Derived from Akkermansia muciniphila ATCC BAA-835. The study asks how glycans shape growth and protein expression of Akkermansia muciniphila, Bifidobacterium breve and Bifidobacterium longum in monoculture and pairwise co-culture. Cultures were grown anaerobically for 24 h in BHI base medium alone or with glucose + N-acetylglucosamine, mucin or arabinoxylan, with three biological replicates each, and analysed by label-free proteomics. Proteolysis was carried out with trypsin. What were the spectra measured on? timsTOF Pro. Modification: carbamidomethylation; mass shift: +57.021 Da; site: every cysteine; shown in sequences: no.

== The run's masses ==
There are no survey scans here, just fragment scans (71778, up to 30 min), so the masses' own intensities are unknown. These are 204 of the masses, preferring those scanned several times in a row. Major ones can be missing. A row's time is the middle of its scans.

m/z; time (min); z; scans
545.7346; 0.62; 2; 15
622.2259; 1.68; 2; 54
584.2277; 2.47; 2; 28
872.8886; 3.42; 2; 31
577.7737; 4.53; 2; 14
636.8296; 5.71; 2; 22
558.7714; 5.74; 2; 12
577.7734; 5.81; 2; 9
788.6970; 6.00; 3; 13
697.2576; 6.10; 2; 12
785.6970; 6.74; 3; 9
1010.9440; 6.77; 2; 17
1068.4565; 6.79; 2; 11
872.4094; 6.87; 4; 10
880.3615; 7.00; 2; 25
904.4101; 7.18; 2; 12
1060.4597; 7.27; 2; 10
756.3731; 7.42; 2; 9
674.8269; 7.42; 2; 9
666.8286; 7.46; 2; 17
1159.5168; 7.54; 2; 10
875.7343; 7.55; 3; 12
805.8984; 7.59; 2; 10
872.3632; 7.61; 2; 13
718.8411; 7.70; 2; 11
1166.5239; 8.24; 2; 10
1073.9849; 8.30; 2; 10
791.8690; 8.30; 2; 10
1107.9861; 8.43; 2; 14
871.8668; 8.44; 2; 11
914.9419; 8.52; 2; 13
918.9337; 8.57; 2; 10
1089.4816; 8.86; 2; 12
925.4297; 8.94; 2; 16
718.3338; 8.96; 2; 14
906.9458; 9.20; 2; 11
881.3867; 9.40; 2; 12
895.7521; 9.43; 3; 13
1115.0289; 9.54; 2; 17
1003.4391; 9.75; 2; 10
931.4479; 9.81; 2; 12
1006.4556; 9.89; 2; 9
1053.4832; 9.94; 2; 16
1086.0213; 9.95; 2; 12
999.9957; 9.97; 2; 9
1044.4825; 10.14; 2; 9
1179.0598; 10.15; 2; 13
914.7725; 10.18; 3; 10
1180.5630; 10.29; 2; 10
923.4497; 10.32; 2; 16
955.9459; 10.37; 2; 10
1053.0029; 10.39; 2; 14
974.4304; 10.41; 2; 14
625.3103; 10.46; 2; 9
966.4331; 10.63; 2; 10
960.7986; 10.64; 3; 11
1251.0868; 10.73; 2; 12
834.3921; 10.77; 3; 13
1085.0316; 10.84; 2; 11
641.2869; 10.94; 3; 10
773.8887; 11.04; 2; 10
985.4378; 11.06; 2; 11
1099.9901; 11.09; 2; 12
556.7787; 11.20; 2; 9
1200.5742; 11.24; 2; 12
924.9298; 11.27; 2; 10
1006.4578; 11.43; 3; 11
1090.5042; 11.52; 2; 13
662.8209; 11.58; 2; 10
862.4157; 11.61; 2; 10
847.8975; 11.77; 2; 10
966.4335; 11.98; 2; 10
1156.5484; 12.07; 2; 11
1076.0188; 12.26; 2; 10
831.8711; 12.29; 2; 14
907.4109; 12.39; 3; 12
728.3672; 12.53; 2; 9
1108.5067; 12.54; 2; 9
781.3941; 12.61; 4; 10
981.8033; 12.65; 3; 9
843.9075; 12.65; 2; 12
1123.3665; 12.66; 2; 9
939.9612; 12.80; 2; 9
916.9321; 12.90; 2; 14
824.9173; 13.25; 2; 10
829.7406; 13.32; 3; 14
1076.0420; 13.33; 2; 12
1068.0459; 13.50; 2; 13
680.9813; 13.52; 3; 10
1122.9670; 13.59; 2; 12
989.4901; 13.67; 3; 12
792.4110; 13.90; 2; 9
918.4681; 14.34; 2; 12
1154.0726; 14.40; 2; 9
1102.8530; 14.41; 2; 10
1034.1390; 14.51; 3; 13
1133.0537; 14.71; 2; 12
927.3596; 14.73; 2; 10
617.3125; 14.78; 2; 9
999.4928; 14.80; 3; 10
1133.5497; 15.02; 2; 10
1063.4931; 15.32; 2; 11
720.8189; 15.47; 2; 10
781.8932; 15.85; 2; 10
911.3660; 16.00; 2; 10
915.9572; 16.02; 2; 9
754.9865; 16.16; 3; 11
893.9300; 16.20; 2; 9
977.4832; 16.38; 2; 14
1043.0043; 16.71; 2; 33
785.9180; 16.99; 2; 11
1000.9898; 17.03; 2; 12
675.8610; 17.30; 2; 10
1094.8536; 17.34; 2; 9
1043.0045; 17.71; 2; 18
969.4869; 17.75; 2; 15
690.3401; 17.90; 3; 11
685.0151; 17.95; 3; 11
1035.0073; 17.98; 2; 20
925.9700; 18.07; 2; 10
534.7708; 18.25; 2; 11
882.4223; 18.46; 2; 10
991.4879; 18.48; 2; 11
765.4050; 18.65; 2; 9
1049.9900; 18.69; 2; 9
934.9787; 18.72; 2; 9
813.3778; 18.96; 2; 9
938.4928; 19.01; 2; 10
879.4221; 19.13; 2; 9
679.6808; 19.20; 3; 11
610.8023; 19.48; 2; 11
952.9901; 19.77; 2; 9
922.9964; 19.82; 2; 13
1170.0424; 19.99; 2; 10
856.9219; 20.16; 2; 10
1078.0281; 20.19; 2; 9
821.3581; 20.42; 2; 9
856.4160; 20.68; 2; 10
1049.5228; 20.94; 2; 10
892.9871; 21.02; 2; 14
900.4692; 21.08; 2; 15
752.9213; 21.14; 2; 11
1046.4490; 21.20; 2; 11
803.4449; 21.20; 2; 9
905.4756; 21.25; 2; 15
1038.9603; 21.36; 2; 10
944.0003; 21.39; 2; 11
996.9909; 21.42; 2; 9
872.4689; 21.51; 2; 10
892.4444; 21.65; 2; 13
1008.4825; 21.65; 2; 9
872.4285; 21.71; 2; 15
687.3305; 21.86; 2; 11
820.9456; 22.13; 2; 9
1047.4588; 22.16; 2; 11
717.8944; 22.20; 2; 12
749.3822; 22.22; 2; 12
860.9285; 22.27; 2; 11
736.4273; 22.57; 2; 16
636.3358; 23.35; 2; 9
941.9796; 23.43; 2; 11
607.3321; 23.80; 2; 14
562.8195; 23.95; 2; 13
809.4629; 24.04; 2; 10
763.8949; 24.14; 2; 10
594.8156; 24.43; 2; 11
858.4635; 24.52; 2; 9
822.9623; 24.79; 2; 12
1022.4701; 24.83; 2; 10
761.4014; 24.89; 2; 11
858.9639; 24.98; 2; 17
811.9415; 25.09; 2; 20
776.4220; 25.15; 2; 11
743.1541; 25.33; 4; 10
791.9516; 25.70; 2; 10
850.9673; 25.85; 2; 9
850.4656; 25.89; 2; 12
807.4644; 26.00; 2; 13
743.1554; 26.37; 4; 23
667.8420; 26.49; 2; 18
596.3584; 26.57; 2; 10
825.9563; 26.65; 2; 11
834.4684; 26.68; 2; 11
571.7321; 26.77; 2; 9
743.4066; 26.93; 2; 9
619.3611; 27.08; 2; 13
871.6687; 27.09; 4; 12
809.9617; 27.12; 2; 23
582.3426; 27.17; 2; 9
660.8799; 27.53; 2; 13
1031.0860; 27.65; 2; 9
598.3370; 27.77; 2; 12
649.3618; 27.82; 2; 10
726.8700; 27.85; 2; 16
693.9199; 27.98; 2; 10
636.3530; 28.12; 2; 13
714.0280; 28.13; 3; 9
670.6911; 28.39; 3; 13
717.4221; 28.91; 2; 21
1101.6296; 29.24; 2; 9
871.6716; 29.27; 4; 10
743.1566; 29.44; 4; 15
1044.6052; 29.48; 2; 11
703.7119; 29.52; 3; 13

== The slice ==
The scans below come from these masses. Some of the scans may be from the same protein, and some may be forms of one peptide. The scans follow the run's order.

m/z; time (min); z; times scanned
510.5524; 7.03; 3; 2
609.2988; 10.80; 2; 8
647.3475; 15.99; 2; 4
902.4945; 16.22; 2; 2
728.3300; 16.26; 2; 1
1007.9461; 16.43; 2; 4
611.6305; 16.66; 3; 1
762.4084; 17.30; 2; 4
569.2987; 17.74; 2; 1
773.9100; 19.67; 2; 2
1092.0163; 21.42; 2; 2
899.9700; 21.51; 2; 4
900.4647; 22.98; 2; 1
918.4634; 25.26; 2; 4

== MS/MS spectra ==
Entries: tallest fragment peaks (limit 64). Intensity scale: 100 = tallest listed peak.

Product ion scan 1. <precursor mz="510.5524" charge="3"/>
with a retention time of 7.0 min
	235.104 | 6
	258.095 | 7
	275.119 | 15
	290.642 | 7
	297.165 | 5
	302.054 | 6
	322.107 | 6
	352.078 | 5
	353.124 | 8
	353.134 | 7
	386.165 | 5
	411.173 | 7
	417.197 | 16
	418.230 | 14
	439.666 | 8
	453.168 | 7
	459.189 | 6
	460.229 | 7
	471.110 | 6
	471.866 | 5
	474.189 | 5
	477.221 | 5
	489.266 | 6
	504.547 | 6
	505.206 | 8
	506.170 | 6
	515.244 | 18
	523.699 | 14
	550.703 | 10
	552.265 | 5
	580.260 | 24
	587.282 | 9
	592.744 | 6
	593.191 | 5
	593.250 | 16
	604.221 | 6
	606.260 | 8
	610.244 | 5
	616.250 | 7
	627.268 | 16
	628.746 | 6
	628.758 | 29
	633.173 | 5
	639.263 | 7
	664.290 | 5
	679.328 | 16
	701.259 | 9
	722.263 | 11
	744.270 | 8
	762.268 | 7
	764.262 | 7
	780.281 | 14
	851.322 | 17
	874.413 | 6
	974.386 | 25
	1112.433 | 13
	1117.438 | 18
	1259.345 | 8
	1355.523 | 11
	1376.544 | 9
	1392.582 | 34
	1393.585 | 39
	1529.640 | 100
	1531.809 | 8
Explained peaks: -
Sequence: no confident match

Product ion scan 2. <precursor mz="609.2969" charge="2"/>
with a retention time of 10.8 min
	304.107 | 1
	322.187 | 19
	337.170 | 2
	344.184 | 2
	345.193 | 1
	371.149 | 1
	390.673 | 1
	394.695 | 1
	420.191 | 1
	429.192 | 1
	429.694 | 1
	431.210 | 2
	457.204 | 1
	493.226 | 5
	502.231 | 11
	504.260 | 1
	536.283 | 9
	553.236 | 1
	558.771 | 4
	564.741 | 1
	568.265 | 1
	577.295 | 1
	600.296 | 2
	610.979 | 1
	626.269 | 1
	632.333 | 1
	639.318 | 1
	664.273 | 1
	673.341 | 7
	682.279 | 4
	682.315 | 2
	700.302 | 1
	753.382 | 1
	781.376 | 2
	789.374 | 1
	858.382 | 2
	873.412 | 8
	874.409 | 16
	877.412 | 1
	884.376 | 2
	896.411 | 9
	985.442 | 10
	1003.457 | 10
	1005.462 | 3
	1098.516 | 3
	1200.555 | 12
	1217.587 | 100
Explained peaks: {"y2": 322.19, "y4": 536.28, "y5": 673.34, "y5(2+)": 337.17, "y7": 874.41, "y8": 1003.46, "y8(2+)": 502.23, "y9(2+)": 558.77, "b3": 344.18, "b4": 431.21, "b6": 682.32, "b7": 781.38, "b8": 896.41, "y3-NH3": 420.19, "y7-NH3(2+)": 429.19, "y8-H2O": 985.44, "y8-H2O(2+)": 493.23, "y9-H2O": 1098.52, "a7": 753.38, "parent-H2O(2+)": 600.30, "parent": 1217.59}
Sequence: TLESNHVDFR (high, 99%)
Source protein: Exopolysaccharide biosynthesis polyprenyl glycosylphosphotransferase (Amuc_0968, B2UQR5)

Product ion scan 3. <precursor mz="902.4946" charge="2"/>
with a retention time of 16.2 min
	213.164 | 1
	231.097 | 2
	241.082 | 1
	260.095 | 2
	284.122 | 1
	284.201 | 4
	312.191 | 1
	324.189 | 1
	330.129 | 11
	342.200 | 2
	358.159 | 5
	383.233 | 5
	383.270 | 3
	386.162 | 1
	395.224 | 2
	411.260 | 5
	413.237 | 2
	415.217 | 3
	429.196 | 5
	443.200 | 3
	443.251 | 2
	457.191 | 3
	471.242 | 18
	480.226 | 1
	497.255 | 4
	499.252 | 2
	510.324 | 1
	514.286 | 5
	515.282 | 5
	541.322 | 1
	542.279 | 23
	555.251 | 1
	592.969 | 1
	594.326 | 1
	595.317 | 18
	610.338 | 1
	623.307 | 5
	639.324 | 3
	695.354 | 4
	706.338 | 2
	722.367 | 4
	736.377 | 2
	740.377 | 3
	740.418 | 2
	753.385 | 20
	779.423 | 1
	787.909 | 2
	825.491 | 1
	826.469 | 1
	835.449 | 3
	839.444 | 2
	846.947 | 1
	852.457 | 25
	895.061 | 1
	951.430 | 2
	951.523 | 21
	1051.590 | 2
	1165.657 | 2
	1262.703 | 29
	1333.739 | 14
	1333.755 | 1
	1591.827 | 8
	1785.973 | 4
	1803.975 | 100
Explained peaks: {"y3": 383.23, "y5": 595.32, "y7": 753.39, "y8": 852.46, "y9": 951.52, "y11": 1165.66, "y12": 1262.70, "y13": 1333.76, "y15": 1591.83, "b3": 342.20, "b4": 471.24, "b5": 542.28, "b6": 639.32, "b7": 740.38, "b10": 1051.59, "y15-NH3(2+)": 787.91, "b3-H2O": 324.19, "b7-H2O": 722.37, "b8-H2O": 835.45, "a4": 443.25, "a5": 514.29, "parent": 1803.98, "int. PTL": 312.19, "int. EEA": 330.13, "int. VEE": 358.16, "int. PTLV": 411.26, "int. VEEA": 429.20, "int. PTLVV": 510.32}
Sequence: LVEEAPTLVVGTPDHVK (high, 99%)
Source protein: Exopolysaccharide biosynthesis polyprenyl glycosylphosphotransferase (Amuc_0968, B2UQR5)

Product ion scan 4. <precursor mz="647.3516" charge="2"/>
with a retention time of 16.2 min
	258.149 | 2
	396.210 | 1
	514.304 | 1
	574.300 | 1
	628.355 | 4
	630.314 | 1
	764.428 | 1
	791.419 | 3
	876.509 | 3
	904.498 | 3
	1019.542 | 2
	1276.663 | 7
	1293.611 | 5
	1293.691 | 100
Explained peaks: {"b4": 514.30, "b5": 628.36, "b6": 791.42, "b6(2+)": 396.21, "b7": 904.50, "b9(2+)": 574.30, "y2-H2O": 258.15, "a7": 876.51, "parent": 1293.69}
Sequence: RFPLNYLNEK (fairly high, 90%)
Source protein: Lipoprotein signal peptidase (lspA, B2UM85)

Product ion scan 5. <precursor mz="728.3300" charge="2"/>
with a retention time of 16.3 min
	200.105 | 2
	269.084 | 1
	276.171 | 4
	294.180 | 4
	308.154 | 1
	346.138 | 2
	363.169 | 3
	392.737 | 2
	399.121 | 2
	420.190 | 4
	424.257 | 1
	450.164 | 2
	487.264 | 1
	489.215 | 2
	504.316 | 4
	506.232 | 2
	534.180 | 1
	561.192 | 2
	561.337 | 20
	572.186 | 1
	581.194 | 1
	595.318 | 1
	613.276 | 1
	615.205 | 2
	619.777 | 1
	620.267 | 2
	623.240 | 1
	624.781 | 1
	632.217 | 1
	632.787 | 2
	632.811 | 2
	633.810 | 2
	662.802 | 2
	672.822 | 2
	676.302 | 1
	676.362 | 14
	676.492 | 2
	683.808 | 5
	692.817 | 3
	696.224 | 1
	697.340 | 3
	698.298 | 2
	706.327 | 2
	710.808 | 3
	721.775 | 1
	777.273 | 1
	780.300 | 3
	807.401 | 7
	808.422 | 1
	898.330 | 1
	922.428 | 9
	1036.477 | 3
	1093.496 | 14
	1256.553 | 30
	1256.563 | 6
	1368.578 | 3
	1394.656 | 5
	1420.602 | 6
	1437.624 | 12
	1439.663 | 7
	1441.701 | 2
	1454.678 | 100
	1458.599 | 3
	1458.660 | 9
Explained peaks: {"y2": 294.18, "y4": 504.32, "y5": 561.34, "y6": 676.36, "y7": 807.40, "y8": 922.43, "y9": 1036.48, "y10": 1093.50, "y11": 1256.56, "y12(2+)": 692.82, "b2": 200.11, "b3": 363.17, "b4": 420.19, "b7": 780.30, "y2-H2O": 276.17, "y11-H2O(2+)": 619.78, "y11-NH3(2+)": 620.27, "y12-H2O(2+)": 683.81, "b3-NH3": 346.14, "int. YGND": 450.16}
Sequence: AQYGNDMDGPIFK (high, 99%)
Source protein: Exopolysaccharide biosynthesis polyprenyl glycosylphosphotransferase (Amuc_0968, B2UQR5)

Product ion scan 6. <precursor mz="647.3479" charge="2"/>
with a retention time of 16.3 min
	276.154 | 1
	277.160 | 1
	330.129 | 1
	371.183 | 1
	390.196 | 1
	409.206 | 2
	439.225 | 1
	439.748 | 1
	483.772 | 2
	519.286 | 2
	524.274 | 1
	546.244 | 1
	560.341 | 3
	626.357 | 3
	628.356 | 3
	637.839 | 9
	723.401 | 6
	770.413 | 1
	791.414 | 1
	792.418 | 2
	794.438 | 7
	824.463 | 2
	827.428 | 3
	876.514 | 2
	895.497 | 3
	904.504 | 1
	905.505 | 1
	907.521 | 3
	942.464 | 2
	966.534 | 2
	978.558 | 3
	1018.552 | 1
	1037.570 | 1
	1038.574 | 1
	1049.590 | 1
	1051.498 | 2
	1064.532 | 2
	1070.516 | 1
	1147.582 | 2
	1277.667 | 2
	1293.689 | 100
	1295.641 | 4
Same precursor as scan 4 and at about the same time. The peaks in common include that scan's b5, b6 and b7.
Explained peaks: {"y2": 276.15, "y3": 390.20, "b5": 628.36, "b6": 791.41, "b7": 904.50, "b8": 1018.55, "b9": 1147.58, "parent": 1293.69, "b7+i": 905.51}
Sequence: RFPLNYLNEK (fairly high, 90%)
Source protein: Lipoprotein signal peptidase (lspA, B2UM85)

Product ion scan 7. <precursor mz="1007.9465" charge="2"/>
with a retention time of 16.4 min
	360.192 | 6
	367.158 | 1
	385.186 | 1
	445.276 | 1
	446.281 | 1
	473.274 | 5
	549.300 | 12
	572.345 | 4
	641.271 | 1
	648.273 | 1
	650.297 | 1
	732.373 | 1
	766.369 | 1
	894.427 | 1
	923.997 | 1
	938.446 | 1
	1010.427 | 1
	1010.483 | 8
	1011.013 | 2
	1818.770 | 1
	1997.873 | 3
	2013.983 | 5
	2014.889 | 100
Explained peaks: -
Sequence: unidentified

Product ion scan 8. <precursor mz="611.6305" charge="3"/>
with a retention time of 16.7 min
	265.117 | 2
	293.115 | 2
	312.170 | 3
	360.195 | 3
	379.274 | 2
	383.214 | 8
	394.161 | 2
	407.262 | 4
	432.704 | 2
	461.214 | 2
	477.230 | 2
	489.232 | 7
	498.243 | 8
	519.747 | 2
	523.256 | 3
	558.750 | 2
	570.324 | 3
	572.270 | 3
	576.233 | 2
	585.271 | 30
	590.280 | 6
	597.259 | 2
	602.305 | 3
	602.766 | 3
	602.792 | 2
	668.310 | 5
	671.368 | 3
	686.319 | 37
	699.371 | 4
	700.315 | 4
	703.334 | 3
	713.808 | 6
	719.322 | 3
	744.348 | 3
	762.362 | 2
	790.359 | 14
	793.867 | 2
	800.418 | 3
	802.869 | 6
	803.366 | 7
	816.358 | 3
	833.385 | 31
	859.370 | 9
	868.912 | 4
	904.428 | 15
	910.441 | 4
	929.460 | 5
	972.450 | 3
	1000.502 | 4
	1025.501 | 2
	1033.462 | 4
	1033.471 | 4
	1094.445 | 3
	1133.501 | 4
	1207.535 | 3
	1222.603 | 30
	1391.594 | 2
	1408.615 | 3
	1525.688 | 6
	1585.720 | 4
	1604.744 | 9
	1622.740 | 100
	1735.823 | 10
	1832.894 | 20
Explained peaks: {"y3": 383.21, "y4": 498.24, "y5": 585.27, "y6": 686.32, "y7": 833.39, "y8": 904.43, "y9": 1033.47, "y12(2+)": 713.81, "y13": 1525.69, "y14": 1622.74, "y15": 1735.82, "b4": 407.26, "b5": 570.32, "b6": 699.37, "b7": 800.42, "b8": 929.46, "b9": 1000.50, "y6-H2O": 668.31, "y7-NH3": 816.36, "y10-H2O(2+)": 558.75, "y12-H2O": 1408.62, "y14-H2O": 1604.74, "y14-H2O(2+)": 802.87, "y14-NH3(2+)": 803.37, "int. YE-CO": 265.12, "int. YE": 293.12, "int. YET": 394.16, "int. PVYE": 489.23, "int. PVYET": 590.28, "int. PVYETE": 719.32}
Sequence: PLPVYETEAFTSDAHR (high, 99%)
Source protein: Exopolysaccharide biosynthesis polyprenyl glycosylphosphotransferase (Amuc_0968, B2UQR5)

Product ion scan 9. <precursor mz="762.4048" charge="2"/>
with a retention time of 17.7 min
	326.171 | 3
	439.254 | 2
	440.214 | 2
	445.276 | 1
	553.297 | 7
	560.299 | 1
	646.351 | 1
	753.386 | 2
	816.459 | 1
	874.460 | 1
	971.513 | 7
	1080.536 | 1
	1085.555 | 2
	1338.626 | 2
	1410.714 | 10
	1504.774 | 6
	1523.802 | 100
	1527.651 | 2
Explained peaks: {"y4": 445.28, "y5": 560.30, "y8": 874.46, "y9": 971.51, "y10": 1085.56, "y13": 1410.71, "b3": 326.17, "b4": 439.25, "b5": 553.30, "parent": 1523.80, "int. PDLN": 440.21}
Sequence: LPDLNPNTVDALNK (high, 99%)
Source protein: Lipoprotein signal peptidase (lspA, B2UM85)

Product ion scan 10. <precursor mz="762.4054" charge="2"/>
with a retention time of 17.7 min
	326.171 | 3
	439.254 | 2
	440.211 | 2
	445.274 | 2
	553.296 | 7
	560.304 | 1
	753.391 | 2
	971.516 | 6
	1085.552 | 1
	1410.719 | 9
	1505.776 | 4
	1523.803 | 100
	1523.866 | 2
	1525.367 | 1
Same precursor as scan 9 and at about the same time. Recurring here: scan 9's b3, b4, b5, y4, y5, y9, y10 and y13.
Explained peaks: {"y4": 445.27, "y5": 560.30, "y9": 971.52, "y10": 1085.55, "y13": 1410.72, "b3": 326.17, "b4": 439.25, "b5": 553.30, "parent-H2O(2+)": 753.39, "parent": 1523.80, "int. PDLN": 440.21}
Sequence: LPDLNPNTVDALNK (fairly high, 90%)
Source protein: Lipoprotein signal peptidase (lspA, B2UM85)

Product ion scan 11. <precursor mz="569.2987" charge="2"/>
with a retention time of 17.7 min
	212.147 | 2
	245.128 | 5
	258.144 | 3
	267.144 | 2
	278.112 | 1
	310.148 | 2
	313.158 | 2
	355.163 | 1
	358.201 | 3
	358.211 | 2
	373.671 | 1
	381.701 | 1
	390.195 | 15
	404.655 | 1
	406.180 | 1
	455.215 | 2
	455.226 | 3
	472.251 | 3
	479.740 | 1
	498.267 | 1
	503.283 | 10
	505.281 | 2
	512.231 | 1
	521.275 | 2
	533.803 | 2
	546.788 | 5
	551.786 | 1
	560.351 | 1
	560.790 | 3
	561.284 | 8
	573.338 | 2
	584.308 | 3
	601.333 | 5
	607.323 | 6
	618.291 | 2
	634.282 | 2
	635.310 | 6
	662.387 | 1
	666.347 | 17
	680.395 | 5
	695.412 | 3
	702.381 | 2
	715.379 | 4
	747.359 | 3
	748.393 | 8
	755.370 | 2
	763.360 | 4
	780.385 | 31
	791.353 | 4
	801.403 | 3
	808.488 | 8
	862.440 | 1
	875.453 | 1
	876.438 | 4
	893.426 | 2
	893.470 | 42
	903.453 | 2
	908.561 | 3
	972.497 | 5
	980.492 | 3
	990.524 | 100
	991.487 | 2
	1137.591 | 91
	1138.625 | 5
Against scan 6, the neutral mass is about 156.10 Da lighter. Shared peaks include scan 6's y3. Shifted by that mass: scan 6's b5 to 472.25 (b4 here), b6 to 635.31 (b5 here), b7 to 748.39 (b6 here), b8 to 862.44 (b7 here), b9 to 991.49 (b8 here).
Explained peaks: {"y3": 390.20, "y4": 503.28, "y5": 666.35, "y6": 780.39, "y7": 893.47, "y8": 990.52, "b2": 245.13, "b3": 358.21, "b4": 472.25, "b5": 635.31, "b6": 748.39, "b7": 862.44, "b8": 991.49, "y2-H2O": 258.14, "y6-NH3": 763.36, "y7-H2O": 875.45, "y7-NH3": 876.44, "y8-H2O": 972.50, "b4-NH3": 455.23, "b5-NH3": 618.29, "a5": 607.32, "parent-NH3(2+)": 560.79, "parent": 1137.59, "int. NY": 278.11, "int. PLNYL": 601.33, "int. PLNYLN": 715.38}
Sequence: FPLNYLNEK (high, 99%)
Source protein: Lipoprotein signal peptidase (lspA, B2UM85)

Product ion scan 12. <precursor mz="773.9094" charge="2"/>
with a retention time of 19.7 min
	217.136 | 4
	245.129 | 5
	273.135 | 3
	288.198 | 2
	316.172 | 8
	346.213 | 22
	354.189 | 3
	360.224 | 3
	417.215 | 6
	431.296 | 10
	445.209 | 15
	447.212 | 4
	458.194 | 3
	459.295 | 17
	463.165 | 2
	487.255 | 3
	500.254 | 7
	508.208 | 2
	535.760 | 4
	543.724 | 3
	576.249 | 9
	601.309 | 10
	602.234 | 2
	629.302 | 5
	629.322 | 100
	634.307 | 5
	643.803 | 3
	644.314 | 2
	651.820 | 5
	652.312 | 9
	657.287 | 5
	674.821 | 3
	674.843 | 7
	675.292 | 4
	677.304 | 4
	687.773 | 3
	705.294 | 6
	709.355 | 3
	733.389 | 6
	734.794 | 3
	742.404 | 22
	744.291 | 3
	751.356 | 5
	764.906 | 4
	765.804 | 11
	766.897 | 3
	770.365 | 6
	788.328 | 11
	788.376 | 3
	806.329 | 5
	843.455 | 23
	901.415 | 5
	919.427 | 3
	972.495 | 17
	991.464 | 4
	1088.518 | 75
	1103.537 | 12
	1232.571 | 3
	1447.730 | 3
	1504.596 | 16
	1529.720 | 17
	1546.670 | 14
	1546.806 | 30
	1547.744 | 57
Explained peaks: {"y6": 634.31, "y7": 733.39, "y9": 991.46, "y10": 1088.52, "y11(2+)": 601.31, "y12(2+)": 674.84, "y13": 1447.73, "b3": 346.21, "b4": 459.30, "y10-H2O(2+)": 535.76, "parent-H2O(2+)": 764.91, "parent": 1546.81, "int. VFL": 360.22, "int. FLPE": 487.26}
Sequence: VVFLPEEVDSSVAR (high, 99%)
Source protein: Exopolysaccharide biosynthesis polyprenyl glycosylphosphotransferase (Amuc_0968, B2UQR5)
Probably co-isolated: MLAEMETIPEDLR, charge 2, m/z 774.38; its peaks: b4 445.21, b5 576.25, y5 629.32, b6 705.29, y6 742.40, y7 843.46, b8 919.43, y8 972.50, y9 1103.54, y10 1232.57

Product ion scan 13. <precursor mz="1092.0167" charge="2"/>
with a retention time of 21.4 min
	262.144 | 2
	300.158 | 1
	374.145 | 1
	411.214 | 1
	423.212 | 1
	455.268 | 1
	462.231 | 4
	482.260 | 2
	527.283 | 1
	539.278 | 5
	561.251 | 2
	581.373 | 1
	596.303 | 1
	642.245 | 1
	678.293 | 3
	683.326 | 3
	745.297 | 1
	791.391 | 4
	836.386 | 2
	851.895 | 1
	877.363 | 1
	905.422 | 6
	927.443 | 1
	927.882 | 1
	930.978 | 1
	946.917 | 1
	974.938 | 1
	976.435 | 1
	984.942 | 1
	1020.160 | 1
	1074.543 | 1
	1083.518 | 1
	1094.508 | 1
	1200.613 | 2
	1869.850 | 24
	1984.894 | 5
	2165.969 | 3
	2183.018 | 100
Explained peaks: -
Sequence: no reliable match

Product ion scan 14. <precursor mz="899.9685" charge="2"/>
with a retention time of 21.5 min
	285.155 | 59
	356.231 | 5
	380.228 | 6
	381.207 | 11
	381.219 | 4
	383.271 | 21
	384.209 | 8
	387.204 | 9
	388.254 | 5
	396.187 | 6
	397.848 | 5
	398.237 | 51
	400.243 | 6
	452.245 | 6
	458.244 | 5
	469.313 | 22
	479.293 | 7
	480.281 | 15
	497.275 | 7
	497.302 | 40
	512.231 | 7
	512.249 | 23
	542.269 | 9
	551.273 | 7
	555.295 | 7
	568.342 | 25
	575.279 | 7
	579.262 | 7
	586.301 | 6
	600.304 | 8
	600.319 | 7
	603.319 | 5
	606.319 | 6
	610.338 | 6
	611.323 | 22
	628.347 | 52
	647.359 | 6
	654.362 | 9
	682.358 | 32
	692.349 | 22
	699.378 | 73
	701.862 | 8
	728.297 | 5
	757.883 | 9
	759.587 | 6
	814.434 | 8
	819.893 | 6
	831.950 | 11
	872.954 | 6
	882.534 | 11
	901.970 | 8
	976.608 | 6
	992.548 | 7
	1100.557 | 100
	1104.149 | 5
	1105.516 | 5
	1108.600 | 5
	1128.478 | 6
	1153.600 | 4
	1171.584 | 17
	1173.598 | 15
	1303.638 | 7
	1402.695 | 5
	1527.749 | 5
Explained peaks: {"y10": 1100.56, "y11": 1171.58, "y11(2+)": 586.30, "y14(2+)": 757.88, "y15(2+)": 814.43, "b3": 285.16, "b4": 398.24, "b5": 497.30, "b6": 628.35, "b7": 699.38, "b11": 1153.60, "y3-NH3": 356.23, "y10-NH3(2+)": 542.27, "y13-H2O(2+)": 692.35, "b4-H2O": 380.23, "b4-NH3": 381.22, "b5-H2O": 479.29, "b5-NH3": 480.28, "b6-H2O": 610.34, "b6-NH3": 611.32, "b7-NH3": 682.36, "a5": 469.31}
Sequence: NGLLVMAPEEVDSAVVR (fairly high, 90%)
Source protein: Exopolysaccharide biosynthesis polyprenyl glycosylphosphotransferase (Amuc_0968, B2UQR5)

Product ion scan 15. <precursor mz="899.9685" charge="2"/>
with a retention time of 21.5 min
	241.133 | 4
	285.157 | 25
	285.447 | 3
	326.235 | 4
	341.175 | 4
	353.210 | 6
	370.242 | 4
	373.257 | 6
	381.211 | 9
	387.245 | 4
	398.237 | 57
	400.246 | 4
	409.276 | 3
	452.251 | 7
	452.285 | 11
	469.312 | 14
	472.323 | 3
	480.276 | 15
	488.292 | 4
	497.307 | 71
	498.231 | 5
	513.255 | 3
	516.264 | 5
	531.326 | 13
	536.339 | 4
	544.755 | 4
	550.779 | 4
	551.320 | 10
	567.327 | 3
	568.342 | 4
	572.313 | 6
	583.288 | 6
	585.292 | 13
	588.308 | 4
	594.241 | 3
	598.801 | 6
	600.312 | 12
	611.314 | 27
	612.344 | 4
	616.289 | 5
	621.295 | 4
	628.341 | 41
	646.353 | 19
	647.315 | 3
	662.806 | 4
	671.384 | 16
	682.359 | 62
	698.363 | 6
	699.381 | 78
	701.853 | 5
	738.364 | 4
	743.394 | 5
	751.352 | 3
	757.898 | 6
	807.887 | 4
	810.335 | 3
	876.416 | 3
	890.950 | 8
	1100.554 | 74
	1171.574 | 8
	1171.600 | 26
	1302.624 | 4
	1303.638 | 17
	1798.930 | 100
Same precursor as scan 14 and at about the same time. The peaks in common include that scan's b3, b4, b5, b6, b7, y10, y11 and y14(2+).
Explained peaks: {"y3": 373.26, "y5": 531.33, "y6": 646.35, "y10": 1100.55, "y10(2+)": 550.78, "y11": 1171.60, "y12": 1302.62, "y14(2+)": 757.90, "b3": 285.16, "b4": 398.24, "b5": 497.31, "b6": 628.34, "b7": 699.38, "b4-NH3": 381.21, "b5-NH3": 480.28, "b6-NH3": 611.31, "b7-NH3": 682.36, "a4": 370.24, "a5": 469.31, "parent-H2O(2+)": 890.95, "parent": 1798.93}
Sequence: NGLLVMAPEEVDSAVVR (high, 99%)
Source protein: Exopolysaccharide biosynthesis polyprenyl glycosylphosphotransferase (Amuc_0968, B2UQR5)

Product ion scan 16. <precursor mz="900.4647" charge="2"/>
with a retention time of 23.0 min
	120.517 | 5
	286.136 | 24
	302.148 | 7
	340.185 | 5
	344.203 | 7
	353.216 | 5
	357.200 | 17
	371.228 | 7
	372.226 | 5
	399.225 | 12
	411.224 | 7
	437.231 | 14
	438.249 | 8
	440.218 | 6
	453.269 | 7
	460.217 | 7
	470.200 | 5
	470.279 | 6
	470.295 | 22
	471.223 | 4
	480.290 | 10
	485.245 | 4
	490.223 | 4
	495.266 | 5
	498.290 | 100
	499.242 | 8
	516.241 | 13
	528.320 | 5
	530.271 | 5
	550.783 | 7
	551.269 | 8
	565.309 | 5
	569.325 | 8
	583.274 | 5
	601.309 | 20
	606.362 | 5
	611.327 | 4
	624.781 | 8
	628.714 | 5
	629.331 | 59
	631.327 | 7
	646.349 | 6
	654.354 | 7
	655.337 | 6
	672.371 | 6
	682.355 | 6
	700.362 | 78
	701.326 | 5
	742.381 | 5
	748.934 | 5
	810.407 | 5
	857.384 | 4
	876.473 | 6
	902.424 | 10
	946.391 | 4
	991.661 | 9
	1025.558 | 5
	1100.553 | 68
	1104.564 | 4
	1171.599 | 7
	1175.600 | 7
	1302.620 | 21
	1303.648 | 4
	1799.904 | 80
Relative to scan 14, this peptide measures about 0.99 Da heavier. Recurring here: that scan's y10 and y11. Shifted by that mass: scan 14's b4 to 399.23, b5 to 498.29, b6 to 629.33, b7 to 700.36.
Explained peaks: {"y6": 646.35, "y10": 1100.55, "y10(2+)": 550.78, "y11": 1171.60, "y12": 1302.62, "b3": 286.14, "b4": 399.23, "b5": 498.29, "b6": 629.33, "b7": 700.36, "b5-H2O": 480.29, "b6-H2O": 611.33, "b7-H2O": 682.36, "a4": 371.23, "a5": 470.30, "a7": 672.37, "parent": 1799.90}
Sequence: N[+0.9840]GLLVMAPEEVDSAVVR (fairly high, 85%)
Source protein: Exopolysaccharide biosynthesis polyprenyl glycosylphosphotransferase (Amuc_0968, B2UQR5)

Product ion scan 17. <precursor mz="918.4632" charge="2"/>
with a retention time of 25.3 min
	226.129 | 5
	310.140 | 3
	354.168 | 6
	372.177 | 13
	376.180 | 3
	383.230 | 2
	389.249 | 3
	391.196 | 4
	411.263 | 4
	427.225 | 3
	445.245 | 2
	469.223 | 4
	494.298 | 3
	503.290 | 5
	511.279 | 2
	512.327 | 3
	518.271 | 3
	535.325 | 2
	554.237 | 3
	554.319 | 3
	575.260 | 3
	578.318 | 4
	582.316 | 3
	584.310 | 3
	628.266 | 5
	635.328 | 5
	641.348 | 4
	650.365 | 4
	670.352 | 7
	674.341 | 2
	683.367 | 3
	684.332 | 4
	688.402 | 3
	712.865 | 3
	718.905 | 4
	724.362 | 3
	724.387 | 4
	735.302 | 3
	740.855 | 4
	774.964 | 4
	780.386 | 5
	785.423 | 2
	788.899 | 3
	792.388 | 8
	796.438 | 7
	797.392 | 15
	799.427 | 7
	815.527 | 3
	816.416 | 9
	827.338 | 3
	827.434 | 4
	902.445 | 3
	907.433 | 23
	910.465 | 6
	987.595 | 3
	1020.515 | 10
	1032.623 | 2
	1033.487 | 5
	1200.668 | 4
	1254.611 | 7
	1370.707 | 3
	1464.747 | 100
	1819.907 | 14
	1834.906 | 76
Explained peaks: {"y3": 389.25, "y4": 503.29, "y7": 792.39, "y8": 907.43, "y9": 1020.52, "y11": 1254.61, "y13": 1464.75, "y14(2+)": 797.39, "b3": 372.18, "b4": 469.22, "b5": 582.32, "b7": 816.42, "y13-NH3(2+)": 724.36, "y14-NH3(2+)": 788.90, "b3-H2O": 354.17, "a5": 554.32, "int. PISF": 445.25}
Sequence: ELEPISFLDGTMNITR (high, 99%)
Source protein: Lipoprotein signal peptidase (lspA, B2UM85)

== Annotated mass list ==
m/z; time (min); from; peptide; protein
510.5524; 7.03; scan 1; unassigned; -
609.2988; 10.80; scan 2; TLESNHVDFR; Exopolysaccharide biosynthesis polyprenyl glycosylphosphotransferase (B2UQR5)
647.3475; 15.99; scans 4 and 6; RFPLNYLNEK; lspA
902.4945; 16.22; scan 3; LVEEAPTLVVGTPDHVK; Exopolysaccharide biosynthesis polyprenyl glycosylphosphotransferase (B2UQR5)
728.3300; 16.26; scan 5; AQYGNDMDGPIFK; Exopolysaccharide biosynthesis polyprenyl glycosylphosphotransferase (B2UQR5)
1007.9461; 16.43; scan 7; unassigned; -
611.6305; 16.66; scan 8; PLPVYETEAFTSDAHR; Exopolysaccharide biosynthesis polyprenyl glycosylphosphotransferase (B2UQR5)
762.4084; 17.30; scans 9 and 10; LPDLNPNTVDALNK; lspA
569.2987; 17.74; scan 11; FPLNYLNEK; lspA
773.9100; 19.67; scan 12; VVFLPEEVDSSVAR; Exopolysaccharide biosynthesis polyprenyl glycosylphosphotransferase (B2UQR5)
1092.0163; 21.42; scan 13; unassigned; -
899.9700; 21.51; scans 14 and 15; NGLLVMAPEEVDSAVVR; Exopolysaccharide biosynthesis polyprenyl glycosylphosphotransferase (B2UQR5)
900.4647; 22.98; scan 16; N[+0.9840]GLLVMAPEEVDSAVVR; Exopolysaccharide biosynthesis polyprenyl glycosylphosphotransferase (B2UQR5)
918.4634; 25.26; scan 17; ELEPISFLDGTMNITR; lspA

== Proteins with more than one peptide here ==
- Scans 2, 3, 5, 8, 12, 14, 15 and 16: 6 peptides of Exopolysaccharide biosynthesis polyprenyl glycosylphosphotransferase (Amuc_0968, B2UQR5). These scans cover residues 136-152, 157-183, 194-207, 330-342 and 382-397 of its 458 residues.
- Scans 4, 6, 9, 10, 11 and 17: 4 peptides of Lipoprotein signal peptidase (lspA, B2UM85). These scans cover residues 43-52, 90-103 and 106-121 of its 257 residues.